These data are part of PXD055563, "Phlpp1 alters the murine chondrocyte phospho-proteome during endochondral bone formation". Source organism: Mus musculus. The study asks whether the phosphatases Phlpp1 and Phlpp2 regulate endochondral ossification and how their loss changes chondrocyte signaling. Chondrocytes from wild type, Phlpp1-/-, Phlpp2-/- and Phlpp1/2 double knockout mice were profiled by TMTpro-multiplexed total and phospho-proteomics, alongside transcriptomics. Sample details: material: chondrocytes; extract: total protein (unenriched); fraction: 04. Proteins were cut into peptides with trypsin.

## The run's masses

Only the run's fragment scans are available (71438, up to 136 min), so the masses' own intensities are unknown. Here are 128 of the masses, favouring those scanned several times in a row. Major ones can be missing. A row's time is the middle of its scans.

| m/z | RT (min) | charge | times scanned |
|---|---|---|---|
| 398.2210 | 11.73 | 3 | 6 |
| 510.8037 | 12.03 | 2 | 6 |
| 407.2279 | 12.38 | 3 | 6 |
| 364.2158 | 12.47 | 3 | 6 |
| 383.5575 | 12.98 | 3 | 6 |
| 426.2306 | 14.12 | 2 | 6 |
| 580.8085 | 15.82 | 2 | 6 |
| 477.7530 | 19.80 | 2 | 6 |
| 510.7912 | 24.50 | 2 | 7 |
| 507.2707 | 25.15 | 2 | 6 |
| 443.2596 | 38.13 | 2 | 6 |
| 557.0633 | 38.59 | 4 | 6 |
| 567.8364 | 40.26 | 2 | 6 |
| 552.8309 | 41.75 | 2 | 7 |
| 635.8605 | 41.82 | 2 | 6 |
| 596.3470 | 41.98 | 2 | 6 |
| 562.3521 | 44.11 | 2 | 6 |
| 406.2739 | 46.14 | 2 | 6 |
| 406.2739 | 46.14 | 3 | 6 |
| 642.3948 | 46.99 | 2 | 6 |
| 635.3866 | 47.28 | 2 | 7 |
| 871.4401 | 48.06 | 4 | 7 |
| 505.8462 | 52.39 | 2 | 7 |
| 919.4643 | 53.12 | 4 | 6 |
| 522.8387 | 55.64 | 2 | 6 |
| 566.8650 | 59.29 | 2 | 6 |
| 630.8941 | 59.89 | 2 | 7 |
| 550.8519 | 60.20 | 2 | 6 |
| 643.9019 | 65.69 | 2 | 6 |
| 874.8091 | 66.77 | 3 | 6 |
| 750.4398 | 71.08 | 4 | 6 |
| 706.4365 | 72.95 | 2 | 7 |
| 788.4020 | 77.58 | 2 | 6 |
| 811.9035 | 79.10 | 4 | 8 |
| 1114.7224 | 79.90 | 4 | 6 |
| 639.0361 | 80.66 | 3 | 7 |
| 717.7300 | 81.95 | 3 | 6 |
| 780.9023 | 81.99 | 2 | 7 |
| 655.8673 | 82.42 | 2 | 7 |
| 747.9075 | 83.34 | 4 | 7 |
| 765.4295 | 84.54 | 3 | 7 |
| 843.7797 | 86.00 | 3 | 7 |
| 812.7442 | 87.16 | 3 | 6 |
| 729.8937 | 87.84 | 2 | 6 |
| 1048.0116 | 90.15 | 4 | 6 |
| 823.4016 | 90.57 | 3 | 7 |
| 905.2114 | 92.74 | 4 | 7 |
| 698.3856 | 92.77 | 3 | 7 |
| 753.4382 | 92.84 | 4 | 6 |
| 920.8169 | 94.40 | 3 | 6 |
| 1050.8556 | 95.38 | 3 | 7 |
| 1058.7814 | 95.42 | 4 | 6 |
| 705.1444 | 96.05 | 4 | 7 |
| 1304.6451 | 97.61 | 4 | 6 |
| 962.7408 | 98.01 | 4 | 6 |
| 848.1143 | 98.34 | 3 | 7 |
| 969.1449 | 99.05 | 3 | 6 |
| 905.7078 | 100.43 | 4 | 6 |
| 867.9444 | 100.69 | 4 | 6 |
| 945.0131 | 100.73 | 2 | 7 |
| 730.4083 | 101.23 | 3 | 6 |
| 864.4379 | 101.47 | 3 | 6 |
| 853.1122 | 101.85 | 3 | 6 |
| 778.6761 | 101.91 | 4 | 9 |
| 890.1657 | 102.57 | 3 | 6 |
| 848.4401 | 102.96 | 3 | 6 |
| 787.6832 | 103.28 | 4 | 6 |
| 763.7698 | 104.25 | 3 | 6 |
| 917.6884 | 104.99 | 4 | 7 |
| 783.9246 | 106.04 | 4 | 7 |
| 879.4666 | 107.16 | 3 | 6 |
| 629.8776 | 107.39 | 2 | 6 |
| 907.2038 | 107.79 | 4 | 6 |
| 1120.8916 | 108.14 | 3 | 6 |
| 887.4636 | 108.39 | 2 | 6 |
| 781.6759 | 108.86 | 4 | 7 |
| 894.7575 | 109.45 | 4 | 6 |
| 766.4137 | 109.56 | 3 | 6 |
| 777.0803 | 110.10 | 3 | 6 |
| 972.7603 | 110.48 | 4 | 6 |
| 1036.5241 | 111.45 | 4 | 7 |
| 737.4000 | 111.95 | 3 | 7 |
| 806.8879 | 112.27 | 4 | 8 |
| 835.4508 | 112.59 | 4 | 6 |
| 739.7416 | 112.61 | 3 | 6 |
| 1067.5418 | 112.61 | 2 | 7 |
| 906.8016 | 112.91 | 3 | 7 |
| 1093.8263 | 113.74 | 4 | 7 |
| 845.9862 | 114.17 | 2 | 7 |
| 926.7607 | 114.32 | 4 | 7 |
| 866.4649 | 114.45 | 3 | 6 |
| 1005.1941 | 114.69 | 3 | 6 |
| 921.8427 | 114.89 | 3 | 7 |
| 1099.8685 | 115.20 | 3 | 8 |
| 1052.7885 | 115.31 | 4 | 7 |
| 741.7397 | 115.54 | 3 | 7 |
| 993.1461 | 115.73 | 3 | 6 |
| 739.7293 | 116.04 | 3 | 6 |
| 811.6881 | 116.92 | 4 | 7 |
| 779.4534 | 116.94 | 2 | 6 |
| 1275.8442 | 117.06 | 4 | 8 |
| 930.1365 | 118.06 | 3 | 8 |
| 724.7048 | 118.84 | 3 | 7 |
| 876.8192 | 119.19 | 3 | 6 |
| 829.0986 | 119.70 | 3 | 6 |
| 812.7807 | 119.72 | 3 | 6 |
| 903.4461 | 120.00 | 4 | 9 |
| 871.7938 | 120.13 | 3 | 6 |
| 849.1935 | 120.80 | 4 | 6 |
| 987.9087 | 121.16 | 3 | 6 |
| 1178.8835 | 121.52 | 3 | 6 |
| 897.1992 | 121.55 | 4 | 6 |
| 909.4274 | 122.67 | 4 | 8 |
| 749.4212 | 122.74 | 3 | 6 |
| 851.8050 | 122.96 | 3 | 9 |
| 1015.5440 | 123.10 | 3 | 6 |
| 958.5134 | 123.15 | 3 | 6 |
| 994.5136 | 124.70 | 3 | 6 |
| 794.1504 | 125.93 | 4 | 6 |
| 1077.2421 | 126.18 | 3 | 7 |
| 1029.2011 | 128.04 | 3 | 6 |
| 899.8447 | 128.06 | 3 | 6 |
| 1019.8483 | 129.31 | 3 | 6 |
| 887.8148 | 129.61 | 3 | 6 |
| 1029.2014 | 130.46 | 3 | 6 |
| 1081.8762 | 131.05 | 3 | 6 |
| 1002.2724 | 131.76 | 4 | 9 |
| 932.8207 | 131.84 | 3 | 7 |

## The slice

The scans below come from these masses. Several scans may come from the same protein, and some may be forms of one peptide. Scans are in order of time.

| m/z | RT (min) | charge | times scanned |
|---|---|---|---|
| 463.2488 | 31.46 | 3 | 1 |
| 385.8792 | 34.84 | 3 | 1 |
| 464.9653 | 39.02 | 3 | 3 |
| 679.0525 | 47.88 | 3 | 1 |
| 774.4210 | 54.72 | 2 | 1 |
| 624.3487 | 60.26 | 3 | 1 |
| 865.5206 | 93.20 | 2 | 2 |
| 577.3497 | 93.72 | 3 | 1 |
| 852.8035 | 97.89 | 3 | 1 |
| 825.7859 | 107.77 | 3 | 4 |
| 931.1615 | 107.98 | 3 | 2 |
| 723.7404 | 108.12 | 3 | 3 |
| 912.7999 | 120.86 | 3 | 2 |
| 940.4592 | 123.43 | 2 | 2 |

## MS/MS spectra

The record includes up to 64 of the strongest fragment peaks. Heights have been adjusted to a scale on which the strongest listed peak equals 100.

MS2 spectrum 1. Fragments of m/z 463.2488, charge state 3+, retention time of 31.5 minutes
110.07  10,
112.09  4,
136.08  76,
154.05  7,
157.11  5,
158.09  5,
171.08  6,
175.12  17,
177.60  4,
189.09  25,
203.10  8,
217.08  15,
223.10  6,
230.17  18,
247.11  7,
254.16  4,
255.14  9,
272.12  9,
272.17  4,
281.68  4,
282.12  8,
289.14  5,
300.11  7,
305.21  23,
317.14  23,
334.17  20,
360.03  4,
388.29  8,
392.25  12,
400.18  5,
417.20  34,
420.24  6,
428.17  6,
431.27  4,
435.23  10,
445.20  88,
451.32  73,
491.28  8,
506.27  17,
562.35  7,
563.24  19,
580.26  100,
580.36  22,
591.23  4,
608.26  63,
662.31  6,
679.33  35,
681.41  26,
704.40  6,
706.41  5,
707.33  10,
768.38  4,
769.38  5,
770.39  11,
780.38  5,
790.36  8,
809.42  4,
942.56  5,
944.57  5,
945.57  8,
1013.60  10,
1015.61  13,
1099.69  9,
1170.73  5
Fragment matches:
- 451.32: y1 +K(+304.21)
- 580.36: y2 +E
- 681.41: y3 +T
- 317.14: b2 +RC(+57.02)
- 445.20: b3 +Q
- 223.10: b3++
- 608.26: b4 +Y
- 707.33: b5 +V
- 562.35: y2-H2O
- 281.68: y2-H2O++
- 300.11: b2-NH3
- 428.17: b3-NH3
- 591.23: b4-NH3
- 790.36: b6-H2O
- 289.14: a2
- 417.20: a3
- 580.26: a4
- 679.33: a5
- 112.09: immonium R-NH3
- 136.08: immonium Y
- 305.21: tag ion
Best hit: RC(+57.02)QYVTEK(+304.21)
Posterior probability: 99%

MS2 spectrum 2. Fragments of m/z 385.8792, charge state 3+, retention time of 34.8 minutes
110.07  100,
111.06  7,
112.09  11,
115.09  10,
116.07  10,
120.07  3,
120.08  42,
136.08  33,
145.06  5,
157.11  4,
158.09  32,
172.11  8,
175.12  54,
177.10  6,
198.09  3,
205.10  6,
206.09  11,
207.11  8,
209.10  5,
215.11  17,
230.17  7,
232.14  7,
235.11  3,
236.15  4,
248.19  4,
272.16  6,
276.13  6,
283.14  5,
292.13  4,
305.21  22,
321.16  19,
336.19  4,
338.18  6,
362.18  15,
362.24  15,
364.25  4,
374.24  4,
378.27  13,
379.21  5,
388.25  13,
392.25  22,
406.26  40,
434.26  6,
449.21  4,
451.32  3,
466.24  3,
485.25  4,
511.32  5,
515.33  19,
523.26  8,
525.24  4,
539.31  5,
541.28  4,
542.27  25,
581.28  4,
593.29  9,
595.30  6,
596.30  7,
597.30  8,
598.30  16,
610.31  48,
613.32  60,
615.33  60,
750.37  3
Fragment matches:
- 175.12: y1 +R
- 338.18: y2 +Y
- 485.25: y3 +F
- 542.27: y4 +G
- 750.37: y6 +HA
- 406.26: b1 +(+304.21)-T
- 272.16: b2++ +H
- 336.19: b4++ +AG
- 157.11: y1-H2O
- 158.09: y1-NH3
- 321.16: y2-NH3
- 525.24: y4-NH3
- 378.27: a1
- 515.33: a2
- 177.10: internal GF-CO
- 205.10: internal GF
- 209.10: internal HA
- 276.13: internal AGF
- 110.07: immonium H
- 112.09: immonium R-NH3
- 120.08: immonium F
- 136.08: immonium Y
- 305.21: tag ion
Best hit: (+304.21)-THAGFYR
Posterior probability: 99%

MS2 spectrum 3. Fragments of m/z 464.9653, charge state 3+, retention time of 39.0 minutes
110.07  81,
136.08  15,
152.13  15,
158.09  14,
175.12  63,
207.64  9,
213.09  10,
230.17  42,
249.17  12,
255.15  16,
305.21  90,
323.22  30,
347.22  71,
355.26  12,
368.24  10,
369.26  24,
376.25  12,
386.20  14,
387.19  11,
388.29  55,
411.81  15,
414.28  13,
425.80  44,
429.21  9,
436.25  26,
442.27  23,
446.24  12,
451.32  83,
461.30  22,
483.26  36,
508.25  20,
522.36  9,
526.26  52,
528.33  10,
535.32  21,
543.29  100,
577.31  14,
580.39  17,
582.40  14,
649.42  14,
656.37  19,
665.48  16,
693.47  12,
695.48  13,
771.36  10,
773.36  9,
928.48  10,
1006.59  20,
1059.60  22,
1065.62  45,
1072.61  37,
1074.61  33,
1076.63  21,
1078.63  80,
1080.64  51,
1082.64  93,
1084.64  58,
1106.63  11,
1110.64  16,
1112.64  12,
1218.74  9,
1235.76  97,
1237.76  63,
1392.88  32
Fragment matches:
- 175.12: y1 +R
- 446.24: y4 +PSS
- 543.29: y5 +P
- 656.37: y6 +I
- 369.26: b1++ +(+304.21)-K(+304.21)
- 425.80: b2++ +I
- 158.09: y1-NH3
- 429.21: y4-NH3
- 526.26: y5-NH3
- 1392.88: precursor
- 305.21: tag ion
Best hit: (+304.21)-K(+304.21)IPPSSR
Posterior probability: 75%

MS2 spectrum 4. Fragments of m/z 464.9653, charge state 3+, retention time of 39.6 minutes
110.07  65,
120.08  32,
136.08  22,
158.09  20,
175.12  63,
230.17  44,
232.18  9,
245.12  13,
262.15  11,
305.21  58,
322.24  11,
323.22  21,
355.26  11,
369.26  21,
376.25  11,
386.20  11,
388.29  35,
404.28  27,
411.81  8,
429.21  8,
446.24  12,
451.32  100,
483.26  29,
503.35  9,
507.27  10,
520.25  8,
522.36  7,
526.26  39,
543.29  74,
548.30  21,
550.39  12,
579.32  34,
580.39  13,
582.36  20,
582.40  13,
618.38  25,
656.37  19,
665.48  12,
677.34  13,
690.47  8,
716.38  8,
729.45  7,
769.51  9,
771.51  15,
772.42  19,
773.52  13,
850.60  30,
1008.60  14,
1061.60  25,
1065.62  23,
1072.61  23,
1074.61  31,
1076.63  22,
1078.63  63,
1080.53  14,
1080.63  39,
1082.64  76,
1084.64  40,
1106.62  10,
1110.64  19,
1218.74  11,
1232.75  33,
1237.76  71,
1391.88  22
Fragment matches:
- 175.12: y1 +R
- 262.15: y2 +S
- 446.24: y4 +PS
- 543.29: y5 +P
- 656.37: y6 +I
- 369.26: b1++ +(+304.21)-K(+304.21)
- 850.60: b2 +I
- 158.09: y1-NH3
- 245.12: y2-NH3
- 429.21: y4-NH3
- 526.26: y5-NH3
- 305.21: tag ion
Best hit: (+304.21)-K(+304.21)IPPSSR
Posterior probability: 90%

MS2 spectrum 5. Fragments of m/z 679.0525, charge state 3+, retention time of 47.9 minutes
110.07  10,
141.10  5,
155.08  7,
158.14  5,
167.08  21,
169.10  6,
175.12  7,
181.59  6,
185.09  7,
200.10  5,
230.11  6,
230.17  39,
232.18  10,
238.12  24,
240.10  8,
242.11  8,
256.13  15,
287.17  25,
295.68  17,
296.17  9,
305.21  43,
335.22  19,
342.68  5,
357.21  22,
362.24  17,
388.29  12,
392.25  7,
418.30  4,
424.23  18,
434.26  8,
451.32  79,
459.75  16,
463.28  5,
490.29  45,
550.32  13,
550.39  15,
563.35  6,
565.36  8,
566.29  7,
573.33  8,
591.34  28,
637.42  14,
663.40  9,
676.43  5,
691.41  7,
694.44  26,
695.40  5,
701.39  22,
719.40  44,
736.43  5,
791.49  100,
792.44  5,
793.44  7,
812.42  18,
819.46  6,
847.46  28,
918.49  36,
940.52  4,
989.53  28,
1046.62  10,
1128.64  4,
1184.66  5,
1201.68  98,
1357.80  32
Fragment matches:
- 451.32: y1 +K(+304.21)
- 550.39: y2 +V
- 637.42: y3 +S
- 694.44: y4 +G
- 791.49: y5 +P
- 1046.62: y8 +PSA
- 362.24: b1 +(+304.21)-G
- 490.29: b2 +Q
- 591.34: b3 +T
- 719.40: b4 +Q
- 847.46: b5 +Q
- 918.49: b6 +A
- 989.53: b7 +A
- 676.43: y4-H2O
- 573.33: b3-H2O
- 701.39: b4-H2O
- 563.35: a3
- 691.41: a4
- 819.46: a5
- 141.10: internal AP-CO
- 155.08: internal PG
- 167.08: internal PS-H2O
- 169.10: internal AP
- 185.09: internal PS
- 200.10: internal QA
- 230.11: internal QT
- 242.11: internal PGS
- 305.21: tag ion
Best hit: (+304.21)-GQTQQAAPSAPGSVK(+304.21)
Posterior probability: 99%

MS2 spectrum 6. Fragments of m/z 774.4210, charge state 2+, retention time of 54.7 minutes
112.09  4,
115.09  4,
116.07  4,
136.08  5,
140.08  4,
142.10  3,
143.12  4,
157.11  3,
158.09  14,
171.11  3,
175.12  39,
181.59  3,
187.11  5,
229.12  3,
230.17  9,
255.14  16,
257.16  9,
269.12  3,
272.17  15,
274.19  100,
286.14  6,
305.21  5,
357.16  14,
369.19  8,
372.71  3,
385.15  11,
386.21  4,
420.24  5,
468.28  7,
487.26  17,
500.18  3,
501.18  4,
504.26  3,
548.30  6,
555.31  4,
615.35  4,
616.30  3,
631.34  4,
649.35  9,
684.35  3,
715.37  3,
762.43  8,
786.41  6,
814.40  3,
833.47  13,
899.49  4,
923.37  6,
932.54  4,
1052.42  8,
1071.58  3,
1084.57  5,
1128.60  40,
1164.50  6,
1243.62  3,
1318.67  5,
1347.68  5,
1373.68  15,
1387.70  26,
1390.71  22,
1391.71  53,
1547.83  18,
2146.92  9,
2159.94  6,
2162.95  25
Fragment matches:
- 175.12: y1 +R
- 272.17: y2 +P
- 386.21: y3 +N
- 487.26: y4 +T
- 616.30: y5 +E
- 715.37: y6 +V
- 786.41: y7 +A
- 899.49: y8 +L
- 1071.58: y10 +AT
- 1128.60: y11 +G
- 420.24: b1 +(+304.21)-D
- 548.30: b3 +GA
- 649.35: b4 +T
- 762.43: b5 +L
- 833.47: b6 +A
- 932.54: b7 +V
- 157.11: y1-H2O
- 158.09: y1-NH3
- 255.14: y2-NH3
- 369.19: y3-NH3
- 631.34: b4-H2O
- 1547.83: precursor
- 112.09: immonium R-NH3
- 305.21: tag ion
Best hit: (+304.21)-DGATLAVETNPR
Posterior probability: 99%

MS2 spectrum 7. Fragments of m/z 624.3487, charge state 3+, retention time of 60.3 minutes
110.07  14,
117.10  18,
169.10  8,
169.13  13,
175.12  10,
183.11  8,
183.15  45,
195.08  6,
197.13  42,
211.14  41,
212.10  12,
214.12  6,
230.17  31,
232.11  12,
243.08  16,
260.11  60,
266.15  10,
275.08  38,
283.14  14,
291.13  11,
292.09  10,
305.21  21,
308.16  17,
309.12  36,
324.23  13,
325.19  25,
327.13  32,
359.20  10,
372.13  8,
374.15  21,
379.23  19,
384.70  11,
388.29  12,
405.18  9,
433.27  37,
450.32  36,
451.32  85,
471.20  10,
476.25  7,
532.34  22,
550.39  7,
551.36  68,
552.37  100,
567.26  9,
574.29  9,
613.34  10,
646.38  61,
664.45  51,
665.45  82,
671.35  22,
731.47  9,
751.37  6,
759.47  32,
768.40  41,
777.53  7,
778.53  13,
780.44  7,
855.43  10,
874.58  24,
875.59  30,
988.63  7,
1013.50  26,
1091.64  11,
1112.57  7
Fragment matches:
- 175.12: y1 +R
- 359.20: y3 +PS
- 574.29: y5 +SQ
- 671.35: y6 +P
- 768.40: y7 +P
- 384.70: y7++
- 855.43: y8 +S
- 1013.50: y10 +GT
- 1112.57: y11 +V
- 433.27: b1 +(+304.21)-Q
- 532.34: b2 +V
- 646.38: b3 +N
- 759.47: b4 +I
- 751.37: y7-NH3
- 731.47: a4
- 305.21: tag ion
Best hit: (+304.21)-QVNIVGTSPPSQPSR
Posterior probability: 99%

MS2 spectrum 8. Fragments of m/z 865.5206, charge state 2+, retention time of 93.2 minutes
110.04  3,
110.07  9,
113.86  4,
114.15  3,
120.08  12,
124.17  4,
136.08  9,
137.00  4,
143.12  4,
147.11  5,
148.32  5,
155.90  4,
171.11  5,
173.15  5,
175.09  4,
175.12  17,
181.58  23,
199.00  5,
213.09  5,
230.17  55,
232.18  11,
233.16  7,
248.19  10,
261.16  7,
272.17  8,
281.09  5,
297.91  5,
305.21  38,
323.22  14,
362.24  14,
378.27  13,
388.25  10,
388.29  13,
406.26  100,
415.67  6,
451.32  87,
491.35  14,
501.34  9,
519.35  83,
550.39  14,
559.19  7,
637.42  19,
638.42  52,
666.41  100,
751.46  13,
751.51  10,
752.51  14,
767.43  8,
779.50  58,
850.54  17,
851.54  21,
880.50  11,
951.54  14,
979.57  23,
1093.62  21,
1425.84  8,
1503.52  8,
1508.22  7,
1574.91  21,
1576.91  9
Fragment matches:
- 451.32: y1 +K(+304.21)
- 550.39: y2 +V
- 637.42: y3 +S
- 751.46: y4 +N
- 880.50: y5 +E
- 951.54: y6 +A
- 406.26: b1 +(+304.21)-T
- 519.35: b2 +L
- 666.41: b3 +F
- 779.50: b4 +L
- 850.54: b5 +A
- 979.57: b6 +E
- 1093.62: b7 +N
- 501.34: b2-H2O
- 378.27: a1
- 491.35: a2
- 638.42: a3
- 751.51: a4
- 233.16: internal LF-CO
- 261.16: internal LF
- 120.08: immonium F
- 305.21: tag ion
Best hit: (+304.21)-TLFLAENSVK(+304.21)
Posterior probability: 99%

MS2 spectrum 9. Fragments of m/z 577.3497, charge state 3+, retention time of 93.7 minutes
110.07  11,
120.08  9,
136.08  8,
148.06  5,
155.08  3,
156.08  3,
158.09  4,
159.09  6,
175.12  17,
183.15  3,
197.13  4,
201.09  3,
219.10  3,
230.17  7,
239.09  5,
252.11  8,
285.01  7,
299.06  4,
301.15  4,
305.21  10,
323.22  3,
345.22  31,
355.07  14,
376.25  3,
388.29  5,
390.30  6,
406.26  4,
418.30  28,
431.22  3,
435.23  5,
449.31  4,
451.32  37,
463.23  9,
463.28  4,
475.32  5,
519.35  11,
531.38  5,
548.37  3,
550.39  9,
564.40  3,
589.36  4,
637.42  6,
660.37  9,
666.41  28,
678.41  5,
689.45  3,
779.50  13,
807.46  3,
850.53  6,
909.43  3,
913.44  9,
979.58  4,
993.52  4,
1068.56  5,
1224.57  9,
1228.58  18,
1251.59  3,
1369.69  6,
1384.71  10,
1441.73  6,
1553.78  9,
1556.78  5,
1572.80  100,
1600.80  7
Same neutral mass as scan 8, in a different charge state and at about the same time. The peaks in common include that scan's b2, b3, b4, b5, b6, y1, y2 and y3.
Fragment matches:
- 451.32: y1 +K(+304.21)
- 550.39: y2 +V
- 637.42: y3 +S
- 406.26: b1 +(+304.21)-T
- 519.35: b2 +L
- 666.41: b3 +F
- 779.50: b4 +L
- 850.53: b5 +A
- 979.58: b6 +E
- 301.15: internal NSV
- 120.08: immonium F
- 305.21: tag ion
Best hit: (+304.21)-TLFLAENSVK(+304.21)
Posterior probability: 99%

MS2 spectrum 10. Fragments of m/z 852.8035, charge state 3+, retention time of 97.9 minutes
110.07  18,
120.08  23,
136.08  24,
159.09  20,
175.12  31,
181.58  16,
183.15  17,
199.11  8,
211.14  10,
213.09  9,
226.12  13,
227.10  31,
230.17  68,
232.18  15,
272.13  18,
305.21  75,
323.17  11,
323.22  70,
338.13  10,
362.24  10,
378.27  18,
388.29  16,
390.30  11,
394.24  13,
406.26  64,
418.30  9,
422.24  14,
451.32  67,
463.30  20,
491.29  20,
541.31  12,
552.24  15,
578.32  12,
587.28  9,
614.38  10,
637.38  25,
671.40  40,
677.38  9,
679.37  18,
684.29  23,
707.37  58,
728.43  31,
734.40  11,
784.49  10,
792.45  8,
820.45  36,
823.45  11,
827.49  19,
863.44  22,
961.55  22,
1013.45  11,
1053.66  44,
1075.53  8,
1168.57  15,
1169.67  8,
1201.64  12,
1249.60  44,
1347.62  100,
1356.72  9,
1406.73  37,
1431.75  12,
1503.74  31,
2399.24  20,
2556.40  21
Fragment matches:
- 451.32: y1 +K(+304.21)
- 614.38: y2 +Y
- 671.40: y3 +G
- 784.49: y4 +L
- 1053.66: y7 +GLV
- 491.29: b1 +(+304.21)-W
- 578.32: b2 +S
- 707.37: b3 +E
- 820.45: b4 +I
- 1503.74: b10
- 463.30: a1
- 679.37: a3
- 792.45: a4
- 2556.40: precursor
- 684.29: internal PEADRN(+0.98)
- 136.08: immonium Y
- 159.09: immonium W
- 305.21: tag ion
Best hit: (+304.21)-WSEIPEADRN(+0.98)GLVLGYK(+304.21)
Posterior probability: 90%

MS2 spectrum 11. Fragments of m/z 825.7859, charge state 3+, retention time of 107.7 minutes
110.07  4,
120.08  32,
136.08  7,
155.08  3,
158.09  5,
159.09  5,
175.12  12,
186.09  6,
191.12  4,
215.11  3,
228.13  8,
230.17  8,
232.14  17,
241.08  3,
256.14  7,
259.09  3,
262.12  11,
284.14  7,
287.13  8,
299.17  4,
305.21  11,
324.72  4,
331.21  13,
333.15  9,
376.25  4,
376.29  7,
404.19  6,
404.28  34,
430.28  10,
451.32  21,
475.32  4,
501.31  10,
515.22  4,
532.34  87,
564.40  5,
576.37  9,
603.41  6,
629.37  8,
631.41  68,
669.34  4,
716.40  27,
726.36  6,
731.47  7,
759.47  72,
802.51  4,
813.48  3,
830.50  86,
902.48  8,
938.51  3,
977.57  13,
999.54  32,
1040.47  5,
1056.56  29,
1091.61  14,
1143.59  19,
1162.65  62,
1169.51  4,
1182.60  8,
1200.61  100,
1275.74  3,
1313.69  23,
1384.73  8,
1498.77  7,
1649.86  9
Fragment matches:
- 175.12: y1 +R
- 232.14: y2 +G
- 331.21: y3 +V
- 430.28: y4 +V
- 501.31: y5 +A
- 629.37: y6 +Q
- 716.40: y7 +S
- 902.48: y8 +W
- 999.54: y9 +P
- 1056.56: y10 +G
- 1143.59: y11 +S
- 1200.61: y12 +G
- 1313.69: y13 +I
- 1384.73: y14 +A
- 1498.77: y15 +N
- 404.28: b1 +(+304.21)-V
- 532.34: b2 +Q
- 631.41: b3 +V
- 759.47: b4 +Q
- 830.50: b5 +A
- 977.57: b6 +F
- 1091.61: b7 +N
- 1162.65: b8 +A
- 1275.74: b9 +I
- 158.09: y1-NH3
- 215.11: y2-NH3
- 1182.60: y12-H2O
- 813.48: b5-NH3
- 376.29: a1
- 603.41: a3
- 731.47: a4
- 802.51: a5
- 155.08: internal GP
- 186.09: internal NA
- 228.13: internal QV
- 256.14: internal PW-CO
- 262.12: internal FN
- 284.14: internal PW
- 287.13: internal SQA
- 299.17: internal VQA
- 333.15: internal AFN
- 404.19: internal AFNA
- 669.34: internal PWSQAV
- 120.08: immonium F
- 159.09: immonium W
- 305.21: tag ion
Best hit: (+304.21)-VQVQAFNAIGSGPWSQAVVGR
Posterior probability: 99%

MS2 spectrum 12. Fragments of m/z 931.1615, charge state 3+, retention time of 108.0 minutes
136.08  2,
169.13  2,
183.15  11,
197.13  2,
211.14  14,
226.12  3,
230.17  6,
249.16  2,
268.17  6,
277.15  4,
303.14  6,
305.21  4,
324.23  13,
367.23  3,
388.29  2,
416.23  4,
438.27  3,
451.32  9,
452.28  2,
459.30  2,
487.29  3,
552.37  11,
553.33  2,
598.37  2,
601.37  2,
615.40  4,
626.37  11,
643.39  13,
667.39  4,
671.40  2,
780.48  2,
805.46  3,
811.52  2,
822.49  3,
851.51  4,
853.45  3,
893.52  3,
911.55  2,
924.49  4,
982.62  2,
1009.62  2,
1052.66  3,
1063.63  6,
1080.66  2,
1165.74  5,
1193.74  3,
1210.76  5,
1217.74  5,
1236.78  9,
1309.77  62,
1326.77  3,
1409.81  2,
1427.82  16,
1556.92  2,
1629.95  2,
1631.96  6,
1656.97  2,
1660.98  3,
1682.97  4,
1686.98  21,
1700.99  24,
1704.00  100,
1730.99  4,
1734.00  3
Fragment matches:
- 451.32: y1 +K(+304.21)
- 671.40: y3 +GY
- 452.28: b1 +(+304.21)-F
- 553.33: b2 +T
- 853.45: b4 +WN
- 924.49: b5 +A
- 136.08: immonium Y
- 305.21: tag ion
Best hit: (+304.21)-FTWNAPSPQFIN(+0.98)GINQGYK(+304.21)
Posterior probability: 35%
Next best: (+304.21)-FTWNAPSPQFINGIN(+0.98)QGYK(+304.21) - 5%

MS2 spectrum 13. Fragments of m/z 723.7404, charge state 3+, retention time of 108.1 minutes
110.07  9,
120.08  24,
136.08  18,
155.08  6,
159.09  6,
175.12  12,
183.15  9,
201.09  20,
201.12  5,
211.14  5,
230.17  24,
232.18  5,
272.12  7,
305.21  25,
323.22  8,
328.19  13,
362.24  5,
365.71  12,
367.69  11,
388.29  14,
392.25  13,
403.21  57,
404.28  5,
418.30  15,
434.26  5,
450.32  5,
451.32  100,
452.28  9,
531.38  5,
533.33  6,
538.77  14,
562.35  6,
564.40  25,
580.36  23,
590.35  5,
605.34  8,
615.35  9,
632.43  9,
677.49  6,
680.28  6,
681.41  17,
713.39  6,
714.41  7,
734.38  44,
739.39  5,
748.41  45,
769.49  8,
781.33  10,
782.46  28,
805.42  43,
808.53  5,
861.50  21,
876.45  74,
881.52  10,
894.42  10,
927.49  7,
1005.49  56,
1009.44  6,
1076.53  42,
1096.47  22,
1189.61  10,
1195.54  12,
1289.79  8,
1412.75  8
Fragment matches:
- 451.32: y1 +K(+304.21)
- 580.36: y2 +E
- 681.41: y3 +T
- 782.46: y4 +T
- 881.52: y5 +V
- 362.24: b1 +(+304.21)-G
- 605.34: b3 +WG
- 734.38: b4 +E
- 805.42: b5 +A
- 876.45: b6 +A
- 1005.49: b7 +E
- 1076.53: b8 +A
- 1189.61: b9 +L
- 562.35: y2-H2O
- 201.09: internal EA
- 201.12: internal VT
- 272.12: internal EAA
- 159.09: immonium W
- 305.21: tag ion
Best hit: (+304.21)-GWGEAAEALVVTTEK(+304.21)
Posterior probability: 99%

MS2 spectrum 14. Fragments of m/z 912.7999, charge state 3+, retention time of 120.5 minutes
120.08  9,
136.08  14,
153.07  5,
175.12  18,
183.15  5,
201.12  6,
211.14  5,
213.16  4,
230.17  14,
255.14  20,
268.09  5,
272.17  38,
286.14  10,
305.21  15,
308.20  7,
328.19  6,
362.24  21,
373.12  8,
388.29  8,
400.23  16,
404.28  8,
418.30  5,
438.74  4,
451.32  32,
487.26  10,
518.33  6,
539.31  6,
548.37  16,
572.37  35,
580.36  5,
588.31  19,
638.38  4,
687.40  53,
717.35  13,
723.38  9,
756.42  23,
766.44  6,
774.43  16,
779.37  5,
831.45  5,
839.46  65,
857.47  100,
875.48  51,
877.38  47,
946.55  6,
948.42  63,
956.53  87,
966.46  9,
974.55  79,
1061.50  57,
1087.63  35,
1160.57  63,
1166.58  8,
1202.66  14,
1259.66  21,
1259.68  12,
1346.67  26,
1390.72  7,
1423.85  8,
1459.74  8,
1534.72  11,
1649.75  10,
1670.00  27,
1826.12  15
Fragment matches:
- 175.12: y1 +R
- 272.17: y2 +P
- 400.23: y4 +GA
- 487.26: y5 +S
- 588.31: y6 +T
- 717.35: y7 +E
- 877.38: y8 +C(+57.02)
- 948.42: y9 +A
- 1061.50: y10 +L
- 1160.57: y11 +V
- 1346.67: y13 +SV
- 1534.72: y15 +GM
- 1649.75: y16 +D
- 362.24: b1 +(+304.21)-G
- 572.37: b3 +PL
- 687.40: b4 +D
- 774.43: b5 +S
- 875.48: b6 +T
- 974.55: b7 +V
- 1087.63: b8 +I
- 1202.66: b9 +D
- 1259.68: b10 +G
- 1390.72: b11 +M
- 255.14: y2-NH3
- 756.42: b5-H2O
- 857.47: b6-H2O
- 956.53: b7-H2O
- 1459.74: b12-H2O
- 946.55: a7
- 183.15: internal PL-CO
- 201.12: internal TV
- 211.14: internal PL
- 213.16: internal VI
- 286.14: internal IDG
- 328.19: internal VID
- 305.21: tag ion
Best hit: (+304.21)-GPLDSTVIDGMSVVLAC(+57.02)ETSGAPR
Posterior probability: 99%

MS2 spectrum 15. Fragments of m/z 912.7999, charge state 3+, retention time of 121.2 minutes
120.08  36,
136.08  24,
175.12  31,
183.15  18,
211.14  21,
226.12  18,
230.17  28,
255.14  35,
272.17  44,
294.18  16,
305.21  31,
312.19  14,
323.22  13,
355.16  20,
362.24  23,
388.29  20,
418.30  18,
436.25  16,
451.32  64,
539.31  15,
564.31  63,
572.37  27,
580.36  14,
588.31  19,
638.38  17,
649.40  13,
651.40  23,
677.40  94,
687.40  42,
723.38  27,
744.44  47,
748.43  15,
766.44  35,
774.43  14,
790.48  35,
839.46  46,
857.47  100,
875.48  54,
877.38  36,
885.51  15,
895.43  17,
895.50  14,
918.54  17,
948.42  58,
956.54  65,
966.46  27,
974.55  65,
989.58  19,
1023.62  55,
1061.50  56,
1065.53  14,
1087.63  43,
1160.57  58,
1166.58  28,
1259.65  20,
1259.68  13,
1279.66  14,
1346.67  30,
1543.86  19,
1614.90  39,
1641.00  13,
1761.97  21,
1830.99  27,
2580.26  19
Same precursor as scan 14. The peaks in common include scan 14's y1, y2, y6, y8, y9, y10, y11 and y13.
Fragment matches:
- 175.12: y1 +R
- 272.17: y2 +P
- 588.31: y6
- 877.38: y8 +C(+57.02)E
- 948.42: y9 +A
- 1061.50: y10 +L
- 1160.57: y11 +V
- 1259.65: y12 +V
- 1346.67: y13 +S
- 362.24: b1 +(+304.21)-G
- 572.37: b3 +PL
- 687.40: b4 +D
- 774.43: b5 +S
- 875.48: b6 +T
- 974.55: b7 +V
- 1087.63: b8 +I
- 1259.68: b10 +DG
- 255.14: y2-NH3
- 857.47: b6-H2O
- 956.54: b7-H2O
- 183.15: internal PL-CO
- 211.14: internal PL
- 226.12: internal GAP
- 305.21: tag ion
Best hit: (+304.21)-GPLDSTVIDGMSVVLAC(+57.02)ETSGAPR
Posterior probability: 99%

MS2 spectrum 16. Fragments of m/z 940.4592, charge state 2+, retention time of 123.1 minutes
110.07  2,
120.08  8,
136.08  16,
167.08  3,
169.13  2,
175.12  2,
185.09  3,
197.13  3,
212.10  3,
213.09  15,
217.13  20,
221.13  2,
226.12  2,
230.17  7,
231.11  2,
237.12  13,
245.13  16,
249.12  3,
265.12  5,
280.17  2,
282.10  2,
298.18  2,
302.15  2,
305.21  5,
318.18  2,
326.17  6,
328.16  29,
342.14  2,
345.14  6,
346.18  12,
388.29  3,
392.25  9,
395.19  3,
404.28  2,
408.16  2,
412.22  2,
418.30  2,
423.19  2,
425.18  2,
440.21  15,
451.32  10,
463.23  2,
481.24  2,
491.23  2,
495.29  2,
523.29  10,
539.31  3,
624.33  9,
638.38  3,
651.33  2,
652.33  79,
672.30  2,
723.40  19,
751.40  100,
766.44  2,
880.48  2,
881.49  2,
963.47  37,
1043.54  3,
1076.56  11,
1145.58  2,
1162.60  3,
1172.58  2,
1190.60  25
Fragment matches:
- 345.14: y2 +YY
- 392.25: b1 +(+304.21)-S
- 523.29: b2 +M
- 652.33: b3 +E
- 751.40: b4 +V
- 963.47: b6 +PD
- 1076.56: b7 +L
- 1190.60: b8 +N
- 672.30: y5-H2O
- 1172.58: b8-H2O
- 495.29: a2
- 624.33: a3
- 723.40: a4
- 1162.60: a8
- 169.13: internal VP-CO
- 185.09: internal PD-CO
- 197.13: internal VP
- 212.10: internal NP
- 213.09: internal PD
- 217.13: internal PF-CO
- 221.13: internal FT-CO
- 231.11: internal FT-H2O
- 237.12: internal TY-CO
- 245.13: internal PF
- 249.12: internal FT
- 265.12: internal TY
- 326.17: internal EVP
- 328.16: internal PFT-H2O
- 346.18: internal PFT
- 440.21: internal PDLN
- 120.08: immonium F
- 136.08: immonium Y
- 305.21: tag ion
Best hit: (+304.21)-SMEVPDLNPFTYY
Posterior probability: 99%

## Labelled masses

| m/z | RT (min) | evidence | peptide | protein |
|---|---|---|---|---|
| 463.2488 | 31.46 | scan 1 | RC(+57.02)QYVTEK(+304.21) | Aldoa (or a close relative) |
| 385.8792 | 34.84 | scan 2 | (+304.21)-THAGFYR | Sdk2 |
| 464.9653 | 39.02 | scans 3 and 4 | (+304.21)-K(+304.21)IPPSSR | Sdk2 |
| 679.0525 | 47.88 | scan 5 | (+304.21)-GQTQQAAPSAPGSVK(+304.21) | Sdk2 |
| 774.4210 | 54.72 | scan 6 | (+304.21)-DGATLAVETNPR | Sdk2 |
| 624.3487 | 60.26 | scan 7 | (+304.21)-QVNIVGTSPPSQPSR | Sdk2 |
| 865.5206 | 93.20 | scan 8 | (+304.21)-TLFLAENSVK(+304.21) | Sdk2 |
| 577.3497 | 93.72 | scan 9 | (+304.21)-TLFLAENSVK(+304.21) | Sdk2 |
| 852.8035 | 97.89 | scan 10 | (+304.21)-WSEIPEADRN(+0.98)GLVLGYK(+304.21) | Sdk2 |
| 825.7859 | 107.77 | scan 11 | (+304.21)-VQVQAFNAIGSGPWSQAVVGR | Sdk2 |
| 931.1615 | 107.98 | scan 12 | (+304.21)-FTWNAPSPQFIN(+0.98)GINQGYK(+304.21) (only a guess) | Sdk2, if the peptide is right |
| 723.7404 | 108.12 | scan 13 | (+304.21)-GWGEAAEALVVTTEK(+304.21) | Sdk2 |
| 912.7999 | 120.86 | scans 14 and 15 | (+304.21)-GPLDSTVIDGMSVVLAC(+57.02)ETSGAPR | Sdk2 |
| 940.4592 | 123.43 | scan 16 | (+304.21)-SMEVPDLNPFTYY | Sdk2 |

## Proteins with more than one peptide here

- Scans 2, 4, 5, 6, 7, 8, 9, 10, 11, 13, 14, 15 and 16: 11 peptides of Protein sidekick-2 (Sdk2, Q6V4S5). These scans cover residues 88-94, 157-163, 411-434, 538-549, 1059-1071, 1077-1091, 1177-1197, 1224-1240, 1386-1400, 1681-1690 and 1721-1735 of its 2176 residues. Scans 3 and 12 may belong here too.